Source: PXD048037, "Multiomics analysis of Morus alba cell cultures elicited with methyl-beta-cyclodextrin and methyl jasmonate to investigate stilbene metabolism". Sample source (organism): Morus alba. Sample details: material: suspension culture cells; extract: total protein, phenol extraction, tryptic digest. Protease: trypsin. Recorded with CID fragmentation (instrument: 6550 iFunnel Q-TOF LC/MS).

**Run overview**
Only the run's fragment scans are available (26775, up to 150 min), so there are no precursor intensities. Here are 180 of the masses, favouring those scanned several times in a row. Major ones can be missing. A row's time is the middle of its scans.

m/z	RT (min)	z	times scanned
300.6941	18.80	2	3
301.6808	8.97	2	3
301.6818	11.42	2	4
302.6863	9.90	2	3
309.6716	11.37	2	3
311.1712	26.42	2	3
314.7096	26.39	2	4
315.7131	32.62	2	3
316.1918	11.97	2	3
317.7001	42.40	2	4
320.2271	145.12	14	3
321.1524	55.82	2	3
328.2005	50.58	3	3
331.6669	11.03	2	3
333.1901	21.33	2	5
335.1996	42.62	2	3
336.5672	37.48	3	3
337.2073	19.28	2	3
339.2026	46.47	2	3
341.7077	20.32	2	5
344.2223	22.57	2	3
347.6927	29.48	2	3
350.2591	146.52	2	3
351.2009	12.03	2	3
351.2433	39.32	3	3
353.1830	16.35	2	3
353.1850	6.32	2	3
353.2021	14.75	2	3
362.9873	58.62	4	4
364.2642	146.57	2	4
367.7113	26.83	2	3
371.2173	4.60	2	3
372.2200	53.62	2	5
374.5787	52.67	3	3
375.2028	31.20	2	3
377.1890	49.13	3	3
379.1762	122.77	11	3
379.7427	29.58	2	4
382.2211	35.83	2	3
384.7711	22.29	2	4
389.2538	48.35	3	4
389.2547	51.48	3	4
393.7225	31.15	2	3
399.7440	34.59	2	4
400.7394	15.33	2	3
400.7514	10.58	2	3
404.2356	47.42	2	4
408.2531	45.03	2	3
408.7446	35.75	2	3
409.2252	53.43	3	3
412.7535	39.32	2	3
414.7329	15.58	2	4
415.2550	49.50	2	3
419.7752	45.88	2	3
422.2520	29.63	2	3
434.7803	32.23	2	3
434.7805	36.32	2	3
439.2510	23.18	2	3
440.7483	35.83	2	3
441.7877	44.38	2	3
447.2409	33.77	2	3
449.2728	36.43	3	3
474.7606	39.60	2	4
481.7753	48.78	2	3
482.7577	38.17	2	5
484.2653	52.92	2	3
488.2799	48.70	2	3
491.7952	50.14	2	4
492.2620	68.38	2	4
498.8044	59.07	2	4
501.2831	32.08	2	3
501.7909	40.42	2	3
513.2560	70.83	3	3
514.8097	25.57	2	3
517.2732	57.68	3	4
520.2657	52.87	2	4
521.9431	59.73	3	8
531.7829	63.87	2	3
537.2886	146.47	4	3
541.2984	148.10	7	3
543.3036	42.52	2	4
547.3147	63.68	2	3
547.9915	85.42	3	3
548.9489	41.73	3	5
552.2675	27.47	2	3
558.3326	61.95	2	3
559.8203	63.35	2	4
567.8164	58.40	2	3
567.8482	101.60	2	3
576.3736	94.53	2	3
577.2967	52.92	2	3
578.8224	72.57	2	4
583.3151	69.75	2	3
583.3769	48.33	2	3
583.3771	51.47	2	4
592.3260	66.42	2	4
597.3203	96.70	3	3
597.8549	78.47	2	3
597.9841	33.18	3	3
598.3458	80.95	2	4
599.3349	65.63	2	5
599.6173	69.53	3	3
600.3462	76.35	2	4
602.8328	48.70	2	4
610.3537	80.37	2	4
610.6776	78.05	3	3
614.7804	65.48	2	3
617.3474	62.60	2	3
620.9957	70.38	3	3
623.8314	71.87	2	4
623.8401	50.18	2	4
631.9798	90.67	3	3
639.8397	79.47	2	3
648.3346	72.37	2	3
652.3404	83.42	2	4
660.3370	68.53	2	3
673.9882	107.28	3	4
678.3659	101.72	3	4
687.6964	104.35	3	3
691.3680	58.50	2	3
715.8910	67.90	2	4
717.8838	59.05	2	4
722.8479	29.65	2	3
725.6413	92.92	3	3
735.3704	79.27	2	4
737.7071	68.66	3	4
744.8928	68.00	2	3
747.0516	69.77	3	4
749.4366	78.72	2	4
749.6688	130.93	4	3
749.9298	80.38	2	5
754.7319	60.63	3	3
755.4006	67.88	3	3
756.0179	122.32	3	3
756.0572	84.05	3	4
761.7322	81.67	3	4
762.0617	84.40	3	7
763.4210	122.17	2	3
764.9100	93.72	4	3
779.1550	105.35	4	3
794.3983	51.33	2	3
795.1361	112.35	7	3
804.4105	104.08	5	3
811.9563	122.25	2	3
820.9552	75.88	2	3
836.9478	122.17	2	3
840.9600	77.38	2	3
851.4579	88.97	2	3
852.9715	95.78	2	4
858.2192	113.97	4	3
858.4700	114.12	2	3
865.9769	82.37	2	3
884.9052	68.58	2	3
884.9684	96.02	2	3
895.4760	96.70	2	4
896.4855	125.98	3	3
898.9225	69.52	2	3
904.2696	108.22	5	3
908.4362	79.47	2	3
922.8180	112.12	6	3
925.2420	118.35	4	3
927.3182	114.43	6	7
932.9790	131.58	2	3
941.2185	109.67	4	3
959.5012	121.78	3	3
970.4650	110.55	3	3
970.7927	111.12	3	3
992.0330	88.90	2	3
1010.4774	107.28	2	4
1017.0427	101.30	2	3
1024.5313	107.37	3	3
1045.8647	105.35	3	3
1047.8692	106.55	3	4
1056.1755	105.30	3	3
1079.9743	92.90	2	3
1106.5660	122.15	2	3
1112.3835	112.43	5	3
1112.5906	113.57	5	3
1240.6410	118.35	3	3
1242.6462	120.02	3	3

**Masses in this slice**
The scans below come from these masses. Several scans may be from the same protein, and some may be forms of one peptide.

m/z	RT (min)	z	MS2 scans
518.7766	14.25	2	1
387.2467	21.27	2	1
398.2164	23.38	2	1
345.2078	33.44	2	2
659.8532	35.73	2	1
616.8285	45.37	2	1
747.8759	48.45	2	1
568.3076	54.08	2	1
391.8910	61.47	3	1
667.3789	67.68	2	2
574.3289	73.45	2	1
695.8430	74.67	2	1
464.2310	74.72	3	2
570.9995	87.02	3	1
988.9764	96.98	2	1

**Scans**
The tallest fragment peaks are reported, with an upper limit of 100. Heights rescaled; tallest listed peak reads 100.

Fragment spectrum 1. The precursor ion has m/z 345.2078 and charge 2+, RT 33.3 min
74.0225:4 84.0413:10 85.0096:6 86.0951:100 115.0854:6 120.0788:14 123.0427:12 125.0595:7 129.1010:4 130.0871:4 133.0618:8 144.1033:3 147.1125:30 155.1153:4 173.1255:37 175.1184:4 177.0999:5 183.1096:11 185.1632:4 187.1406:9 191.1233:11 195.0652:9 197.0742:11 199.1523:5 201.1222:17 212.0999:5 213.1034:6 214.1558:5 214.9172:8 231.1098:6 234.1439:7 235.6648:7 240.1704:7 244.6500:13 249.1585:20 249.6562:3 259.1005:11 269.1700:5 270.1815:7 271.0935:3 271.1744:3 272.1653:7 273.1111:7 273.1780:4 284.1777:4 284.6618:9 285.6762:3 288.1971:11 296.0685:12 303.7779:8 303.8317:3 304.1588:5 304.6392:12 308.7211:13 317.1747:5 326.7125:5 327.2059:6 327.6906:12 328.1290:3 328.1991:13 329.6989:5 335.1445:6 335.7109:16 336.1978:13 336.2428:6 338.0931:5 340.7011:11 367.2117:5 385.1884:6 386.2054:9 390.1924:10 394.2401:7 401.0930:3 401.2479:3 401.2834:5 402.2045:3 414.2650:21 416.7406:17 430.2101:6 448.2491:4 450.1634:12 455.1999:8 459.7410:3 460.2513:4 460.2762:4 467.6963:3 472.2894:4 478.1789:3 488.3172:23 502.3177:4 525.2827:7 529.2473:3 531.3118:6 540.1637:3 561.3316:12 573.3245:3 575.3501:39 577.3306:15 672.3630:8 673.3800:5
Peptide matches: unassigned

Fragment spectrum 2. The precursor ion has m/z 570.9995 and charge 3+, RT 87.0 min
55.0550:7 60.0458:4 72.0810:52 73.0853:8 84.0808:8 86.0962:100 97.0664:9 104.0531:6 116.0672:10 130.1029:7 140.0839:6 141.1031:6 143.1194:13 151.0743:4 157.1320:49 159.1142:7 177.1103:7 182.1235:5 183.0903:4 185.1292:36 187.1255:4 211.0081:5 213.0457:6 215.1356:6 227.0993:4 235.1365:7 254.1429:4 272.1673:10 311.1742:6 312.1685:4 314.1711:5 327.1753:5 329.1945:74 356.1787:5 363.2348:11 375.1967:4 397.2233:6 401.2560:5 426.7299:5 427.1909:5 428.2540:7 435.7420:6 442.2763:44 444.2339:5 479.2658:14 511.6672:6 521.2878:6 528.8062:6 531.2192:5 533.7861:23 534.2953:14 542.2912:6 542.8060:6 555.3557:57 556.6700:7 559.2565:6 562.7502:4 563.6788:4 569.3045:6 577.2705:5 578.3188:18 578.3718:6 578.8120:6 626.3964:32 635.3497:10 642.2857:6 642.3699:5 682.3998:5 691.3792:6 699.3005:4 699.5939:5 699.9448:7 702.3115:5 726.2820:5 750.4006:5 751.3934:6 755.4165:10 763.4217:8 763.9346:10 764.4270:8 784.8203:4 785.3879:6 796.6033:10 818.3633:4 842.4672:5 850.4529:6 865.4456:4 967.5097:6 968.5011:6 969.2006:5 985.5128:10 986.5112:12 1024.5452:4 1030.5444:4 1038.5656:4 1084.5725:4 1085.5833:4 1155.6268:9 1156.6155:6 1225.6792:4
Peptide matches: unknown

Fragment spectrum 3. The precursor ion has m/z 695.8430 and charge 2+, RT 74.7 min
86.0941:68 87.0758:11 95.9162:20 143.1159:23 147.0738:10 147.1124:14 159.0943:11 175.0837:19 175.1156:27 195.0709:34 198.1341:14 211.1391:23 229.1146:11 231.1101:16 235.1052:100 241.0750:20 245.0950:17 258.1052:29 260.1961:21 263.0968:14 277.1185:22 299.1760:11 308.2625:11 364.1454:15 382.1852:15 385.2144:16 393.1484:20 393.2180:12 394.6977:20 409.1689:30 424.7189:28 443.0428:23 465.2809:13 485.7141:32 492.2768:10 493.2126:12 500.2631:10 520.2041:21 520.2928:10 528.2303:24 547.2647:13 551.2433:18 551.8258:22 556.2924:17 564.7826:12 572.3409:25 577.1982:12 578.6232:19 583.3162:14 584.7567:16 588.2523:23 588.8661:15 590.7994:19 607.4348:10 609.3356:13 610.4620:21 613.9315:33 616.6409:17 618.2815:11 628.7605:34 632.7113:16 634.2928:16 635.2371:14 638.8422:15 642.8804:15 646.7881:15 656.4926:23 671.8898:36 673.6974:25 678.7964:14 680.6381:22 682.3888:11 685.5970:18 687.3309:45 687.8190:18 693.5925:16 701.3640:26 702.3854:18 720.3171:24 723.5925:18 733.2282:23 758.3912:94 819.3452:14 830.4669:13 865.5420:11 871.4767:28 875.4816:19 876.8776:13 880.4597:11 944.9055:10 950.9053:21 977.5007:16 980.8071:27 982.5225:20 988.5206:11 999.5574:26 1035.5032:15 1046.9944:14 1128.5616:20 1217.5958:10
Peptide matches: {"DFEQIGEFLHR": "99%"}
Protein: Serine hydroxymethyltransferase (L484_026837, W9RUJ2, Morus notabilis)
Fragment ions: immonium L/I = 86.0941, y1 = 175.1156, a2 = 235.1052, b2-H2O = 245.0950, b2 = 263.0968, a3 = 364.1454, y8²⁺ = 500.2631, b4 = 520.2041, y9²⁺ = 564.7826, y4 = 572.3409, p-NH3²⁺ = 687.3309, y5 = 701.3640, y6 = 758.3912, b7 = 819.3452, y7 = 871.4767, y8-NH3 = 982.5225, y9 = 1128.5616

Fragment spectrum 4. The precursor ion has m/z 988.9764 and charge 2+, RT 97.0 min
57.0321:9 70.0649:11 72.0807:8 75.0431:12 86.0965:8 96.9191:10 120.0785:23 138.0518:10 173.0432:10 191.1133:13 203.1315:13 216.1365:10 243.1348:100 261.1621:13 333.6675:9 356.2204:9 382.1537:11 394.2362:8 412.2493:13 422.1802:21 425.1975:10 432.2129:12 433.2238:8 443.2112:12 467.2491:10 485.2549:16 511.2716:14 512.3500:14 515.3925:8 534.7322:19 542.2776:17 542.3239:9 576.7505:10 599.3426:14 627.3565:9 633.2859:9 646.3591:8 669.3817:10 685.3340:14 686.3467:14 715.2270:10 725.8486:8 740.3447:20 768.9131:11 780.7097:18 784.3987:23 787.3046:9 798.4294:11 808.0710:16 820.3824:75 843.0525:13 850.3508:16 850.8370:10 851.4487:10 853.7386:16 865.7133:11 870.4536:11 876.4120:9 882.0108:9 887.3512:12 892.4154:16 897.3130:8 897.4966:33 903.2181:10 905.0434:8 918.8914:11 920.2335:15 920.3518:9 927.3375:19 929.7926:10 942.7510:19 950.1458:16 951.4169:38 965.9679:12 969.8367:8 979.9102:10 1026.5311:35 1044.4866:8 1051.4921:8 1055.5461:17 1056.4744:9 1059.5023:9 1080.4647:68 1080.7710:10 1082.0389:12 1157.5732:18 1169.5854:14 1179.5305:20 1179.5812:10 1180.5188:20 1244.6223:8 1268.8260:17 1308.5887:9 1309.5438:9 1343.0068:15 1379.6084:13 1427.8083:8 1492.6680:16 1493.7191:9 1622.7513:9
Peptide matches: {"LEIELAEVEMPGLMSC[Carbamidomethyl]R": "99%"}
Protein: Adenosylhomocysteinase (L484_026840, W9R5W4, Morus notabilis)
Fragment ions: immonium P = 70.0649, immonium V = 72.0807, immonium L/I = 86.0965, b2 = 243.1348, b3 = 356.2204, y3 = 422.1802, int ELAE = 443.2112, b4-H2O = 467.2491, b4 = 485.2549, b6 = 669.3817, b7 = 798.4294, y7 = 820.3824, b8 = 897.4966, y8 = 951.4169, b9 = 1026.5311, y9 = 1080.4647, b10 = 1157.5732, y10 = 1179.5305, y11 = 1308.5887, y12 = 1379.6084, y13 = 1492.6680

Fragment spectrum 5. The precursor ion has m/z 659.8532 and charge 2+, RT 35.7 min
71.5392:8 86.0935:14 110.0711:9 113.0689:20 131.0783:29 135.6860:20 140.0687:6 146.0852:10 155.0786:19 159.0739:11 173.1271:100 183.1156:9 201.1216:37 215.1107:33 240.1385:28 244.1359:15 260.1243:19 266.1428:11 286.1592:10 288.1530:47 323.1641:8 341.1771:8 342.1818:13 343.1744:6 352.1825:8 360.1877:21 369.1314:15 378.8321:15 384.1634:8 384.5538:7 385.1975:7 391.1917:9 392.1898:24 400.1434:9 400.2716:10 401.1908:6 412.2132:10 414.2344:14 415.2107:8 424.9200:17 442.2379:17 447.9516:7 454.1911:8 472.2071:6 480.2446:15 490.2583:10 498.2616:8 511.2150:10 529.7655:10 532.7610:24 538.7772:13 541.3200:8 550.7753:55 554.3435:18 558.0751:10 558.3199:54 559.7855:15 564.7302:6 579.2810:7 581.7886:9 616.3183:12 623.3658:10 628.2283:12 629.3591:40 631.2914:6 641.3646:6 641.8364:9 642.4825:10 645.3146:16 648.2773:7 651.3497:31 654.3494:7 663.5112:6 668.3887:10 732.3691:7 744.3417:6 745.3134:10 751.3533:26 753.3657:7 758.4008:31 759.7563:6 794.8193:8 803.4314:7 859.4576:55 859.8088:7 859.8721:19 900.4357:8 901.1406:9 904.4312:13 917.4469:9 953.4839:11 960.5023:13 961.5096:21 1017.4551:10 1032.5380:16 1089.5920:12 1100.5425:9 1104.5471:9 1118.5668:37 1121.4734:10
Peptide matches: {"SISATTEAPLSGGK": "90%"}
Protein: MD-2-related lipid-recognition domain-containing protein (L484_016908, W9S3M5, Morus notabilis)
Fragment ions: immonium L/I = 86.0935, a2 = 173.1271, b2-H2O = 183.1156, b2 = 201.1216, int SAT = 260.1243, b3 = 288.1530, b4-H2O = 341.1771, b5-H2O = 442.2379, y12-H2O²⁺ = 550.7753, y6 = 558.3199, y12²⁺ = 559.7855, y13²⁺ = 616.3183, y7 = 629.3591, y8 = 758.4008, y9 = 859.4576, b10-H2O = 953.4839, y10 = 960.5023, y12-H2O = 1100.5425, y12 = 1118.5668

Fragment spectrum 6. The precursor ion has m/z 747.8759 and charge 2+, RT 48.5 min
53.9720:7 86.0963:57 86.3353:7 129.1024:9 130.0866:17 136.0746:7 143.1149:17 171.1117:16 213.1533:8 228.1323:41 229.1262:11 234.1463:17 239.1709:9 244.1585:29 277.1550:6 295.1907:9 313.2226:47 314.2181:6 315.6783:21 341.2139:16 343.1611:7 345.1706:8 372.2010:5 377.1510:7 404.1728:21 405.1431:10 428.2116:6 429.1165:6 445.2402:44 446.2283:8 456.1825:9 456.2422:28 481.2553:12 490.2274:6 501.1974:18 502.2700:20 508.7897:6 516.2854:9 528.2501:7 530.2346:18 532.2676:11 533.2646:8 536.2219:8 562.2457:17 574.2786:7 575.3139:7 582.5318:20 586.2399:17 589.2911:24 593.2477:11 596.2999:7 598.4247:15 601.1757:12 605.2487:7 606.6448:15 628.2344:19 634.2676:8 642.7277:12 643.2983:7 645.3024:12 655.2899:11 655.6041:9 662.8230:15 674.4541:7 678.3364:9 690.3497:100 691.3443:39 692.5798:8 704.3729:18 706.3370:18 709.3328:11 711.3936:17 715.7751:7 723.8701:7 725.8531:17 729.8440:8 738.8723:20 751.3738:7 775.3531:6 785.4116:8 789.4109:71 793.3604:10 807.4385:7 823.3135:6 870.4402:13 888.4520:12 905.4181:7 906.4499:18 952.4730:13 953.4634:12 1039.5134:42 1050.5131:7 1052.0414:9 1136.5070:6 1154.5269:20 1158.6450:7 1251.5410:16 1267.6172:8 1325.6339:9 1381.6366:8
Peptide matches: {"LGGLDSYVTGSPNSK": "99%"}
Protein: Dienelactone hydrolase domain-containing protein (L484_010045, W9SA73, Morus notabilis)
Fragment ions: immonium L/I = 86.0963, y1-H2O = 129.1024, y1-NH3 = 130.0866, immonium Y = 136.0746, b2 = 171.1117, b3 = 228.1323, y2 = 234.1463, a4 = 313.2226, b4 = 341.2139, int GGLD = 343.1611, y4-NH3 = 428.2116, y4 = 445.2402, b5 = 456.2422, y5 = 532.2676, y6 = 589.2911, y13²⁺ = 662.8230, y7 = 690.3497, y14²⁺ = 691.3443, b7 = 706.3370, p-H2O²⁺ = 738.8723, y8 = 789.4109, b9-H2O = 888.4520, b9 = 906.4499, y9 = 952.4730, y10 = 1039.5134, b11 = 1050.5131, y11-H2O = 1136.5070, y11 = 1154.5269, y12 = 1267.6172, y14 = 1381.6366

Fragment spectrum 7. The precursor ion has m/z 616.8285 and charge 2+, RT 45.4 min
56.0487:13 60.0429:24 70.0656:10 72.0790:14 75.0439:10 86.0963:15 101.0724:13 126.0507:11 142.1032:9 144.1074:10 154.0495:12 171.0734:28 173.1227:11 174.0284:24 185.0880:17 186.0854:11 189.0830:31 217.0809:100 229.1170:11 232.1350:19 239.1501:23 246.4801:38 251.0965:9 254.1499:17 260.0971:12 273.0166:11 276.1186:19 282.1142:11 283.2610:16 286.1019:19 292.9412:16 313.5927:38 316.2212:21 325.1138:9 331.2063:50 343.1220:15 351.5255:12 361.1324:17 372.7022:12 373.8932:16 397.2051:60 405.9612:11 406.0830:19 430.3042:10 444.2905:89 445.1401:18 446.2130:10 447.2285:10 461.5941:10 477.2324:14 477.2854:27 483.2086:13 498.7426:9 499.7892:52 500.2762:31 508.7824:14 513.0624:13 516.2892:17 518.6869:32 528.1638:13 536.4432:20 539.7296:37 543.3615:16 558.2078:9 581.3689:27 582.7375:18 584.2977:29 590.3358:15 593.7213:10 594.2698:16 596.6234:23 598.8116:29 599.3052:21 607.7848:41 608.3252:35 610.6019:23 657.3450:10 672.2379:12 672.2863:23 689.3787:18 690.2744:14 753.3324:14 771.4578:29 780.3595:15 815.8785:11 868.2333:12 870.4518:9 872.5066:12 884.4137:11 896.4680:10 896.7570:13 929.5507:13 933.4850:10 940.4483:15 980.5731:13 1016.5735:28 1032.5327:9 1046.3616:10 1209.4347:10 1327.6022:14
Peptide matches: {"SESGTDIVIVGR": "99%"}
Protein: Uncharacterized protein (L484_018664, W9RZ32, Morus notabilis)
Fragment ions: a1 = 60.0429, immonium V = 72.0790, immonium L/I = 86.0963, a2 = 189.0830, b2 = 217.0809, y2 = 232.1350, a3 = 276.1186, b3-H2O = 286.1019, y3 = 331.2063, b4-H2O = 343.1220, b4 = 361.1324, y4 = 444.2905, y10-H2O²⁺ = 499.7892, y10-NH3²⁺ = 500.2762, y10²⁺ = 508.7824, y5 = 543.3615, p-NH3²⁺ = 608.3252, b7-H2O = 672.2863, y7 = 771.4578, y8 = 872.5066, b9-H2O = 884.4137, y9 = 929.5507, y10 = 1016.5735

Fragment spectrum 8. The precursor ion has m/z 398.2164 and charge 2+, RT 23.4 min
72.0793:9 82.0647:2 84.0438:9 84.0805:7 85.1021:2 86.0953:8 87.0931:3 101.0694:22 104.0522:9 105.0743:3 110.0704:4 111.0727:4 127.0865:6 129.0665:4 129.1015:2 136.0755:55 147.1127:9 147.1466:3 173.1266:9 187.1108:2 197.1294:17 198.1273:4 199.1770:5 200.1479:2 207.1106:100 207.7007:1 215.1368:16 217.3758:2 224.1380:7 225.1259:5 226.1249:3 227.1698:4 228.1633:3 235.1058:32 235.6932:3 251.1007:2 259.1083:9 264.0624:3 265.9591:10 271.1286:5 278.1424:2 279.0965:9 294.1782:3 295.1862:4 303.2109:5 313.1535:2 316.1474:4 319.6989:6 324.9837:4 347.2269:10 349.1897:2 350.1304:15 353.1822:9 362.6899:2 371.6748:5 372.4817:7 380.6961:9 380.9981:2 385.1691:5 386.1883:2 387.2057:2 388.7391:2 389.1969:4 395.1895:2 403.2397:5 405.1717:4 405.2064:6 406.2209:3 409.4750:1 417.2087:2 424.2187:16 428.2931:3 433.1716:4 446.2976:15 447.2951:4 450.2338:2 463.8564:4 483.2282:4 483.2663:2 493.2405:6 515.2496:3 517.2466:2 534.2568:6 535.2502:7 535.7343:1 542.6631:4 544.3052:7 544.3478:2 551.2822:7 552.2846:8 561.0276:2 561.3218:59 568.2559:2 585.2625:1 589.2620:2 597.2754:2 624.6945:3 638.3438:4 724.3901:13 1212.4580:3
Peptide matches: {"AYDVTVK": "98%"}
Protein: MD-2-related lipid-recognition domain-containing protein (L484_016908, W9S3M5, Morus notabilis)
Fragment ions: immonium V = 72.0793, immonium K-NH3 = 84.0805, y1-H2O = 129.1015, immonium Y = 136.0755, y1 = 147.1127, a2 = 207.1106, y4-NH3²⁺ = 215.1368, b2 = 235.1058, int YD-CO = 251.1007, int YD = 279.0965, int DVT = 316.1474, y3 = 347.2269, b3 = 350.1304, y4-H2O = 428.2931, y4 = 446.2976, y5-NH3 = 544.3052, y5 = 561.3218, y6 = 724.3901

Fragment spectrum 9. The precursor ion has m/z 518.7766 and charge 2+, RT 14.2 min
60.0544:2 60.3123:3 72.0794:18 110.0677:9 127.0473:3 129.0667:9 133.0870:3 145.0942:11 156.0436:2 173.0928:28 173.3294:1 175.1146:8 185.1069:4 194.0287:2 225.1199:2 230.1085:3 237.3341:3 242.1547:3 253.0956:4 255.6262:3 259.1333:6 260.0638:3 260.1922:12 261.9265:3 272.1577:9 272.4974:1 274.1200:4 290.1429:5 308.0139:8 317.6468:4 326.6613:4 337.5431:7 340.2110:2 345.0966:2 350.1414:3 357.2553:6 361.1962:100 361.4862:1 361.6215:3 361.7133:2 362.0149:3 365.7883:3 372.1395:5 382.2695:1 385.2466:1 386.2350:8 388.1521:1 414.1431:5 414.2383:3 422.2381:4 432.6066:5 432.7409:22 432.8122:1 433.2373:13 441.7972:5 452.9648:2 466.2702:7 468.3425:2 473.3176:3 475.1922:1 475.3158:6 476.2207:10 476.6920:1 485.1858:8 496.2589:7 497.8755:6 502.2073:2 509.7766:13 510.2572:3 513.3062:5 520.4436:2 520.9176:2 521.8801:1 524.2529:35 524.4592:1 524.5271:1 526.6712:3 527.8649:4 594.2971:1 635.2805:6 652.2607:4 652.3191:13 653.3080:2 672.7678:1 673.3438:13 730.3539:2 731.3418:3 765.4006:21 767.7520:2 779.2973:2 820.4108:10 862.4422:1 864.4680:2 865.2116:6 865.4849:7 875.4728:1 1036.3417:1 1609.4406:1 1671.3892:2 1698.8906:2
Peptide matches: {"TAVLQPHDR": "90%"}
Protein: Serine hydroxymethyltransferase (L484_026837, W9RUJ2, Morus notabilis)
Fragment ions: immonium V = 72.0794, b2 = 173.0928, b3 = 272.1577, y2 = 290.1429, y5²⁺ = 326.6613, b4 = 385.2466, y7²⁺ = 432.7409, p-H2O²⁺ = 509.7766, p-NH3²⁺ = 510.2572, b5 = 513.3062, y4 = 524.2529, y5-NH3 = 635.2805, y5 = 652.3191, y6 = 765.4006, b8 = 862.4422, y7 = 864.4680

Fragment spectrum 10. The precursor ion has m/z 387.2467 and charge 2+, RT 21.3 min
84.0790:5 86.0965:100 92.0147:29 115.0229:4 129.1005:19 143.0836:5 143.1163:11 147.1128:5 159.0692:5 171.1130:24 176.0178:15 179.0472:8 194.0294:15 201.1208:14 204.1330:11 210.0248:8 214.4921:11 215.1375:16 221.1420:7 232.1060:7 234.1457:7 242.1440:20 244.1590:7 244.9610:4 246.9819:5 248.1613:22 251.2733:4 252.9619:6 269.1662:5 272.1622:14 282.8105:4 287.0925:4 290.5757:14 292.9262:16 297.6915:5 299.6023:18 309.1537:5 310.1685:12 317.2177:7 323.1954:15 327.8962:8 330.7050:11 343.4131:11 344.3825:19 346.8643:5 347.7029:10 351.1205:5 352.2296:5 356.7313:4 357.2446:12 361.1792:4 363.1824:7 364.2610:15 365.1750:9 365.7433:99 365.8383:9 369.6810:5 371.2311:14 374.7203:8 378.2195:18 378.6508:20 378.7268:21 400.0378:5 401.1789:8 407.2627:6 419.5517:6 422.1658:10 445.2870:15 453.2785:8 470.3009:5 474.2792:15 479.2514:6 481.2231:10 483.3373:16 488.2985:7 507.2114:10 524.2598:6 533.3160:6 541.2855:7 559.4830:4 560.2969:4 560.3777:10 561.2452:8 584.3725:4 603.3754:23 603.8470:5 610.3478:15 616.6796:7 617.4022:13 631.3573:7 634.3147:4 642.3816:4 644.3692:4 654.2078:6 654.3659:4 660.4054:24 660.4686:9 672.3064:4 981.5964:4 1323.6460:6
Peptide matches: {"LGAK[Carbamyl]LTK": "30%", "none of these": "70%"}
Protein: Adenosylhomocysteinase (L484_026840, W9R5W4, Morus notabilis), if the peptide is right
Fragment ions: immonium L/I = 86.0965, a2 = 143.1163, y1 = 147.1128, b2 = 171.1130, y2 = 248.1613, y6²⁺ = 330.7050, y5 = 603.3754, b6-NH3 = 610.3478, y6 = 660.4054

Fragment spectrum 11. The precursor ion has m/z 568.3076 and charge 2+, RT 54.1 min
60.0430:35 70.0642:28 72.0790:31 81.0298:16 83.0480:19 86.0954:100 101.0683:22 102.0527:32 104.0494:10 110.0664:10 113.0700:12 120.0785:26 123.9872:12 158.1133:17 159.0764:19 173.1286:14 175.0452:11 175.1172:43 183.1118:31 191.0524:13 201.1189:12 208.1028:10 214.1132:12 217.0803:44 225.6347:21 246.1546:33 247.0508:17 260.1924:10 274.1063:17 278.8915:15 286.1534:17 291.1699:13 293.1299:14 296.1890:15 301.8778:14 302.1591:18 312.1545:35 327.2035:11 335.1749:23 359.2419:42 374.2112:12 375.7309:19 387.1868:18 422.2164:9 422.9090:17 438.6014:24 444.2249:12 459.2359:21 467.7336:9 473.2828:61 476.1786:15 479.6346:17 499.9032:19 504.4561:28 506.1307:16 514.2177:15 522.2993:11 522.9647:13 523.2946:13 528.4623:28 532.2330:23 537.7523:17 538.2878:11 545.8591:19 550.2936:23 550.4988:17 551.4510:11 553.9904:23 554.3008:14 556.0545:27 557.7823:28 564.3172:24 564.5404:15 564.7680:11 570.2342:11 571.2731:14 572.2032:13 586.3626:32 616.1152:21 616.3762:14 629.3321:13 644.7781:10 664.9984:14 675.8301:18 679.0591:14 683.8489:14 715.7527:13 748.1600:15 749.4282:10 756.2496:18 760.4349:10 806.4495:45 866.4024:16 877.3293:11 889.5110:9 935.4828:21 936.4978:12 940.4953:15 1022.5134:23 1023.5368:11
Peptide matches: {"LSEGYLNLAR": "99%"}
Protein: 26S proteasome non-ATPase regulatory subunit 2 homolog (L484_001328, W9RE24, Morus notabilis)
Fragment ions: immonium S = 60.0430, immonium L/I = 86.0954, a2 = 173.1286, y1 = 175.1172, b2-H2O = 183.1118, y2 = 246.1546, b3-H2O = 312.1545, y3 = 359.2419, b4 = 387.1868, y4 = 473.2828, b5-H2O = 532.2330, y5 = 586.3626, y6 = 749.4282, y7 = 806.4495, y8 = 935.4828, y9 = 1022.5134

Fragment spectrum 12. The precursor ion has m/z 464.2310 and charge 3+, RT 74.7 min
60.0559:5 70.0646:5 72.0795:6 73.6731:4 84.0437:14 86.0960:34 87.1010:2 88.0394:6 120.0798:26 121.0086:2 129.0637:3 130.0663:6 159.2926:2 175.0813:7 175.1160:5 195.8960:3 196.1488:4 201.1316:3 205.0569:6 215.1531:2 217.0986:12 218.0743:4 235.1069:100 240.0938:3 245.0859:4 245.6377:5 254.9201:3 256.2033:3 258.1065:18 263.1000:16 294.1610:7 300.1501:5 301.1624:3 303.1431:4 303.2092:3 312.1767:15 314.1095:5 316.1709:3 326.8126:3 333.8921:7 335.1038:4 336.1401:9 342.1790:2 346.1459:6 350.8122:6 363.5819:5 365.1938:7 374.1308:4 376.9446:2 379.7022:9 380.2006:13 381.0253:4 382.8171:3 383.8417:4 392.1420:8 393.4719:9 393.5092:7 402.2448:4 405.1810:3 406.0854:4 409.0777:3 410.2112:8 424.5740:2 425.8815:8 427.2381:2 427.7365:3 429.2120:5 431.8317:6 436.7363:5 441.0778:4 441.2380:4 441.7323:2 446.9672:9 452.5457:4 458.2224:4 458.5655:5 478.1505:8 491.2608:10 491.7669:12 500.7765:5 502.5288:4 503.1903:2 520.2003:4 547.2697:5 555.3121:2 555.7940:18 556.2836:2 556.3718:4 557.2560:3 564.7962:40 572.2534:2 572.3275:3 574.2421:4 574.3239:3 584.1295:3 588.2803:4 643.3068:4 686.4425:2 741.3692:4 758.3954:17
The same neutral mass as scan 3, in a different charge state and at about the same time. Shared peaks include that scan's b2, b4, y1, y4, y6 and y9²⁺.
Peptide matches: {"DFEQIGEFLHR": "99%"}
Protein: Serine hydroxymethyltransferase (L484_026837, W9RUJ2, Morus notabilis)
Fragment ions: immonium E-H2O = 84.0437, immonium L/I = 86.0960, immonium L/I isotope = 87.1010, a1 = 88.0394, immonium F = 120.0798, y1 = 175.1160, a2 = 235.1069, int EQ = 258.1065, b2 = 263.1000, y2 = 312.1767, y5-H2O²⁺ = 342.1790, b3-H2O = 374.1308, y6²⁺ = 379.7022, b3 = 392.1420, y7-H2O²⁺ = 427.2381, y7-NH3²⁺ = 427.7365, p-H2O³⁺ = 458.2224, y8-H2O²⁺ = 491.2608, y8-NH3²⁺ = 491.7669, b4 = 520.2003, y4-NH3 = 555.3121, y9-H2O²⁺ = 555.7940, y9-NH3²⁺ = 556.2836, y9²⁺ = 564.7962, y4 = 572.3275, y6-NH3 = 741.3692, y6 = 758.3954

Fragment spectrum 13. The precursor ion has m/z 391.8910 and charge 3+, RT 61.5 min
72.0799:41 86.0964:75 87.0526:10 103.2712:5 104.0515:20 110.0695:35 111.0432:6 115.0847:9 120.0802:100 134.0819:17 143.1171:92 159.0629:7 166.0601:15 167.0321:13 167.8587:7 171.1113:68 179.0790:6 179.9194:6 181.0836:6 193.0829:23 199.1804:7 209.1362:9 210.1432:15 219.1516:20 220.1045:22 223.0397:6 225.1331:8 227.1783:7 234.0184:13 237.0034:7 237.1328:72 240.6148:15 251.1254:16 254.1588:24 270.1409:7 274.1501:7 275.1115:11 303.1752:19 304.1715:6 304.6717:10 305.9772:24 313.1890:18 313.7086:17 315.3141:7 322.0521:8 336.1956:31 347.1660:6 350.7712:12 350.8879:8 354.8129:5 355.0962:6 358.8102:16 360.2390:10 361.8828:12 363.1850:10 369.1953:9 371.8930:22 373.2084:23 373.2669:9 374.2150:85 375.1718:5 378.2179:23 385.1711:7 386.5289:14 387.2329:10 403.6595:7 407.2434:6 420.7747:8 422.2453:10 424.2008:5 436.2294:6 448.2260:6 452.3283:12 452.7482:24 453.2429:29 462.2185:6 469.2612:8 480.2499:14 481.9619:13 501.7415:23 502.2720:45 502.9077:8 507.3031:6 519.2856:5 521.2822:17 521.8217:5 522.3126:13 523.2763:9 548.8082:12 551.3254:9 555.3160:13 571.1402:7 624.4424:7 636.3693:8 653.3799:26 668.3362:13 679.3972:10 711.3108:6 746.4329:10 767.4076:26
Peptide matches: {"GLVHVFFAQR": "95%"}
Protein: Peroxisomal fatty acid beta-oxidation multifunctional protein AIM1 (L484_001213, W9RPA6, Morus notabilis)
Fragment ions: immonium V = 72.0799, immonium L/I = 86.0964, immonium H = 110.0695, immonium F = 120.0802, a2 = 143.1171, b2 = 171.1113, y2 = 303.1752, y3 = 374.2150, b4 = 407.2434, y7²⁺ = 452.7482, y8²⁺ = 502.2720, y4 = 521.2822, b6 = 653.3799, y6 = 767.4076

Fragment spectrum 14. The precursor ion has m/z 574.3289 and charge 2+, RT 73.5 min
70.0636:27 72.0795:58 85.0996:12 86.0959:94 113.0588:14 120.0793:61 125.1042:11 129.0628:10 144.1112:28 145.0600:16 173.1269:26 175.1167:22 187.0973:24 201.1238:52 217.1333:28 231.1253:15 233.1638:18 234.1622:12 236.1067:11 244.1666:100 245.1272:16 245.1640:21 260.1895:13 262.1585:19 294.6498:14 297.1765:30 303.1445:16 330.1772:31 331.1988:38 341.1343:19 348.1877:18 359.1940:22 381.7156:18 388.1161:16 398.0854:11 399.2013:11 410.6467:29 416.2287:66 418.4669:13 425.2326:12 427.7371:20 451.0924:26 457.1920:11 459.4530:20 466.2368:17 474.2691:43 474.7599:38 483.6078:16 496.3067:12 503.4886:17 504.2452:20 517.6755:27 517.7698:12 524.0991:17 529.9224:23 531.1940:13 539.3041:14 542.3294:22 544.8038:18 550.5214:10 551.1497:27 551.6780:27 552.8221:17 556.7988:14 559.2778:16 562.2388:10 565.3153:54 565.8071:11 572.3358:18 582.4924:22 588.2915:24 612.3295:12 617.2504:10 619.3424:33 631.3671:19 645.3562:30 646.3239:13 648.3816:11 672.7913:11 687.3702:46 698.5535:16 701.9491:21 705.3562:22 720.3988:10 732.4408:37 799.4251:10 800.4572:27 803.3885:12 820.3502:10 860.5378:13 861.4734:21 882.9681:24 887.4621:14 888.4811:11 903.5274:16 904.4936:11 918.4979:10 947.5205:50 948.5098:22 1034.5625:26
Peptide matches: {"LSFLDQLSPK": "90%"}
Protein: Vinorine synthase (L484_027602, W9RCH6, Morus notabilis)
Fragment ions: immonium P = 70.0636, immonium L/I = 86.0959, immonium F = 120.0793, a2 = 173.1269, b2 = 201.1238, y2 = 244.1666, b3-H2O = 330.1772, y3 = 331.1988, b3 = 348.1877, y8²⁺ = 474.2691, int FLDQ = 504.2452, y9²⁺ = 517.7698, p-H2O²⁺ = 565.3153, p-NH3²⁺ = 565.8071, y5 = 572.3358, y6 = 687.3702, b7-H2O = 799.4251, y7 = 800.4572, b8-NH3 = 887.4621, b8 = 904.4936, y8 = 947.5205, y9 = 1034.5625

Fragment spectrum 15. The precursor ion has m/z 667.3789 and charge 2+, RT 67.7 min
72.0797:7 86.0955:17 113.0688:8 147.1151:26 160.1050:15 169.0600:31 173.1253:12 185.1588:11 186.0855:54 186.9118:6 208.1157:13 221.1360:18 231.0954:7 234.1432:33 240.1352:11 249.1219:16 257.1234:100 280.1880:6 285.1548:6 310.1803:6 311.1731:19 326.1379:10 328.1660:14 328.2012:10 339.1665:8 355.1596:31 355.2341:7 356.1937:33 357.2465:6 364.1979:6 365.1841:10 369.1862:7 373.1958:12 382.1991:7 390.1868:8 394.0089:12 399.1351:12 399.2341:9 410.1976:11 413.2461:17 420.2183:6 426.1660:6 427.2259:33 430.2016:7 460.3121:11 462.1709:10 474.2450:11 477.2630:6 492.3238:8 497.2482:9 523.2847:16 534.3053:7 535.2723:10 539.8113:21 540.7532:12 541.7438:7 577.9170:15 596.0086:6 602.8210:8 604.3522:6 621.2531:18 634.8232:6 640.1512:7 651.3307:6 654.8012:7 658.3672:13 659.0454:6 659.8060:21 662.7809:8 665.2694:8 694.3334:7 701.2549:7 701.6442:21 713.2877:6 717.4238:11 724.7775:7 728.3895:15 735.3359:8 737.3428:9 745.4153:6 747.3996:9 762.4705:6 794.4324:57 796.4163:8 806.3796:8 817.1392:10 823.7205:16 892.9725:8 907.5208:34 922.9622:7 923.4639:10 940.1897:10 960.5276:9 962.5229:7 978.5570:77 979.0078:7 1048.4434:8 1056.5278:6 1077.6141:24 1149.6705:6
Peptide matches: {"ANAVALGNYLISK": "99%"}
Protein: Serine hydroxymethyltransferase (L484_026837, W9RUJ2, Morus notabilis)
Fragment ions: immonium V = 72.0797, immonium L/I = 86.0955, y1 = 147.1151, b2-NH3 = 169.0600, b2 = 186.0855, y2 = 234.1432, b3 = 257.1234, int NAV = 285.1548, b4-NH3 = 339.1665, int AVAL = 355.2341, b4 = 356.1937, a5 = 399.2341, b5-NH3 = 410.1976, b5 = 427.2259, y4 = 460.3121, b6-NH3 = 523.2847, p-H2O²⁺ = 658.3672, y7 = 794.4324, y8 = 907.5208, y9 = 978.5570, y10 = 1077.6141

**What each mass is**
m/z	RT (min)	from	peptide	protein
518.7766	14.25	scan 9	TAVLQPHDR	Serine hydroxymethyltransferase (W9RUJ2)
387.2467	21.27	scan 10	LGAK[Carbamyl]LTK (only a guess)	Adenosylhomocysteinase (W9R5W4), if the peptide is right
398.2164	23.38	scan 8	AYDVTVK	MD-2-related lipid-recognition domain-containing protein (W9S3M5)
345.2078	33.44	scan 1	unknown	-
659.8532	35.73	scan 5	SISATTEAPLSGGK	MD-2-related lipid-recognition domain-containing protein (W9S3M5)
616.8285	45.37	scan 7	SESGTDIVIVGR	Uncharacterized protein (W9RZ32)
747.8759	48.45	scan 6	LGGLDSYVTGSPNSK	Dienelactone hydrolase domain-containing protein (W9SA73)
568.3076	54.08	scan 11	LSEGYLNLAR	26S proteasome non-ATPase regulatory subunit 2 homolog (W9RE24)
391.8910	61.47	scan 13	GLVHVFFAQR	Peroxisomal fatty acid beta-oxidation multifunctional protein AIM1 (W9RPA6)
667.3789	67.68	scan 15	ANAVALGNYLISK	Serine hydroxymethyltransferase (W9RUJ2)
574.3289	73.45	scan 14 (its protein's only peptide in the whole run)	LSFLDQLSPK	Vinorine synthase (W9RCH6) (rests on one peptide)
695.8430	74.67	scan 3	DFEQIGEFLHR	Serine hydroxymethyltransferase (W9RUJ2)
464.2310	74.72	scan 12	DFEQIGEFLHR	Serine hydroxymethyltransferase (W9RUJ2)
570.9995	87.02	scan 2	unknown	-
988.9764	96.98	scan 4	LEIELAEVEMPGLMSC[Carbamidomethyl]R	Adenosylhomocysteinase (W9R5W4)

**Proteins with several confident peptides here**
- Scans 3, 9, 12 and 15: 3 peptides of Serine hydroxymethyltransferase (L484_026837, W9RUJ2, Morus notabilis). These scans cover residues 115-123, 320-332 and 404-414 of its 471 residues.
- Scans 5 and 8: 2 peptides of MD-2-related lipid-recognition domain-containing protein (L484_016908, W9S3M5, Morus notabilis). These scans cover residues 33-39 and 57-70 of its 151 residues.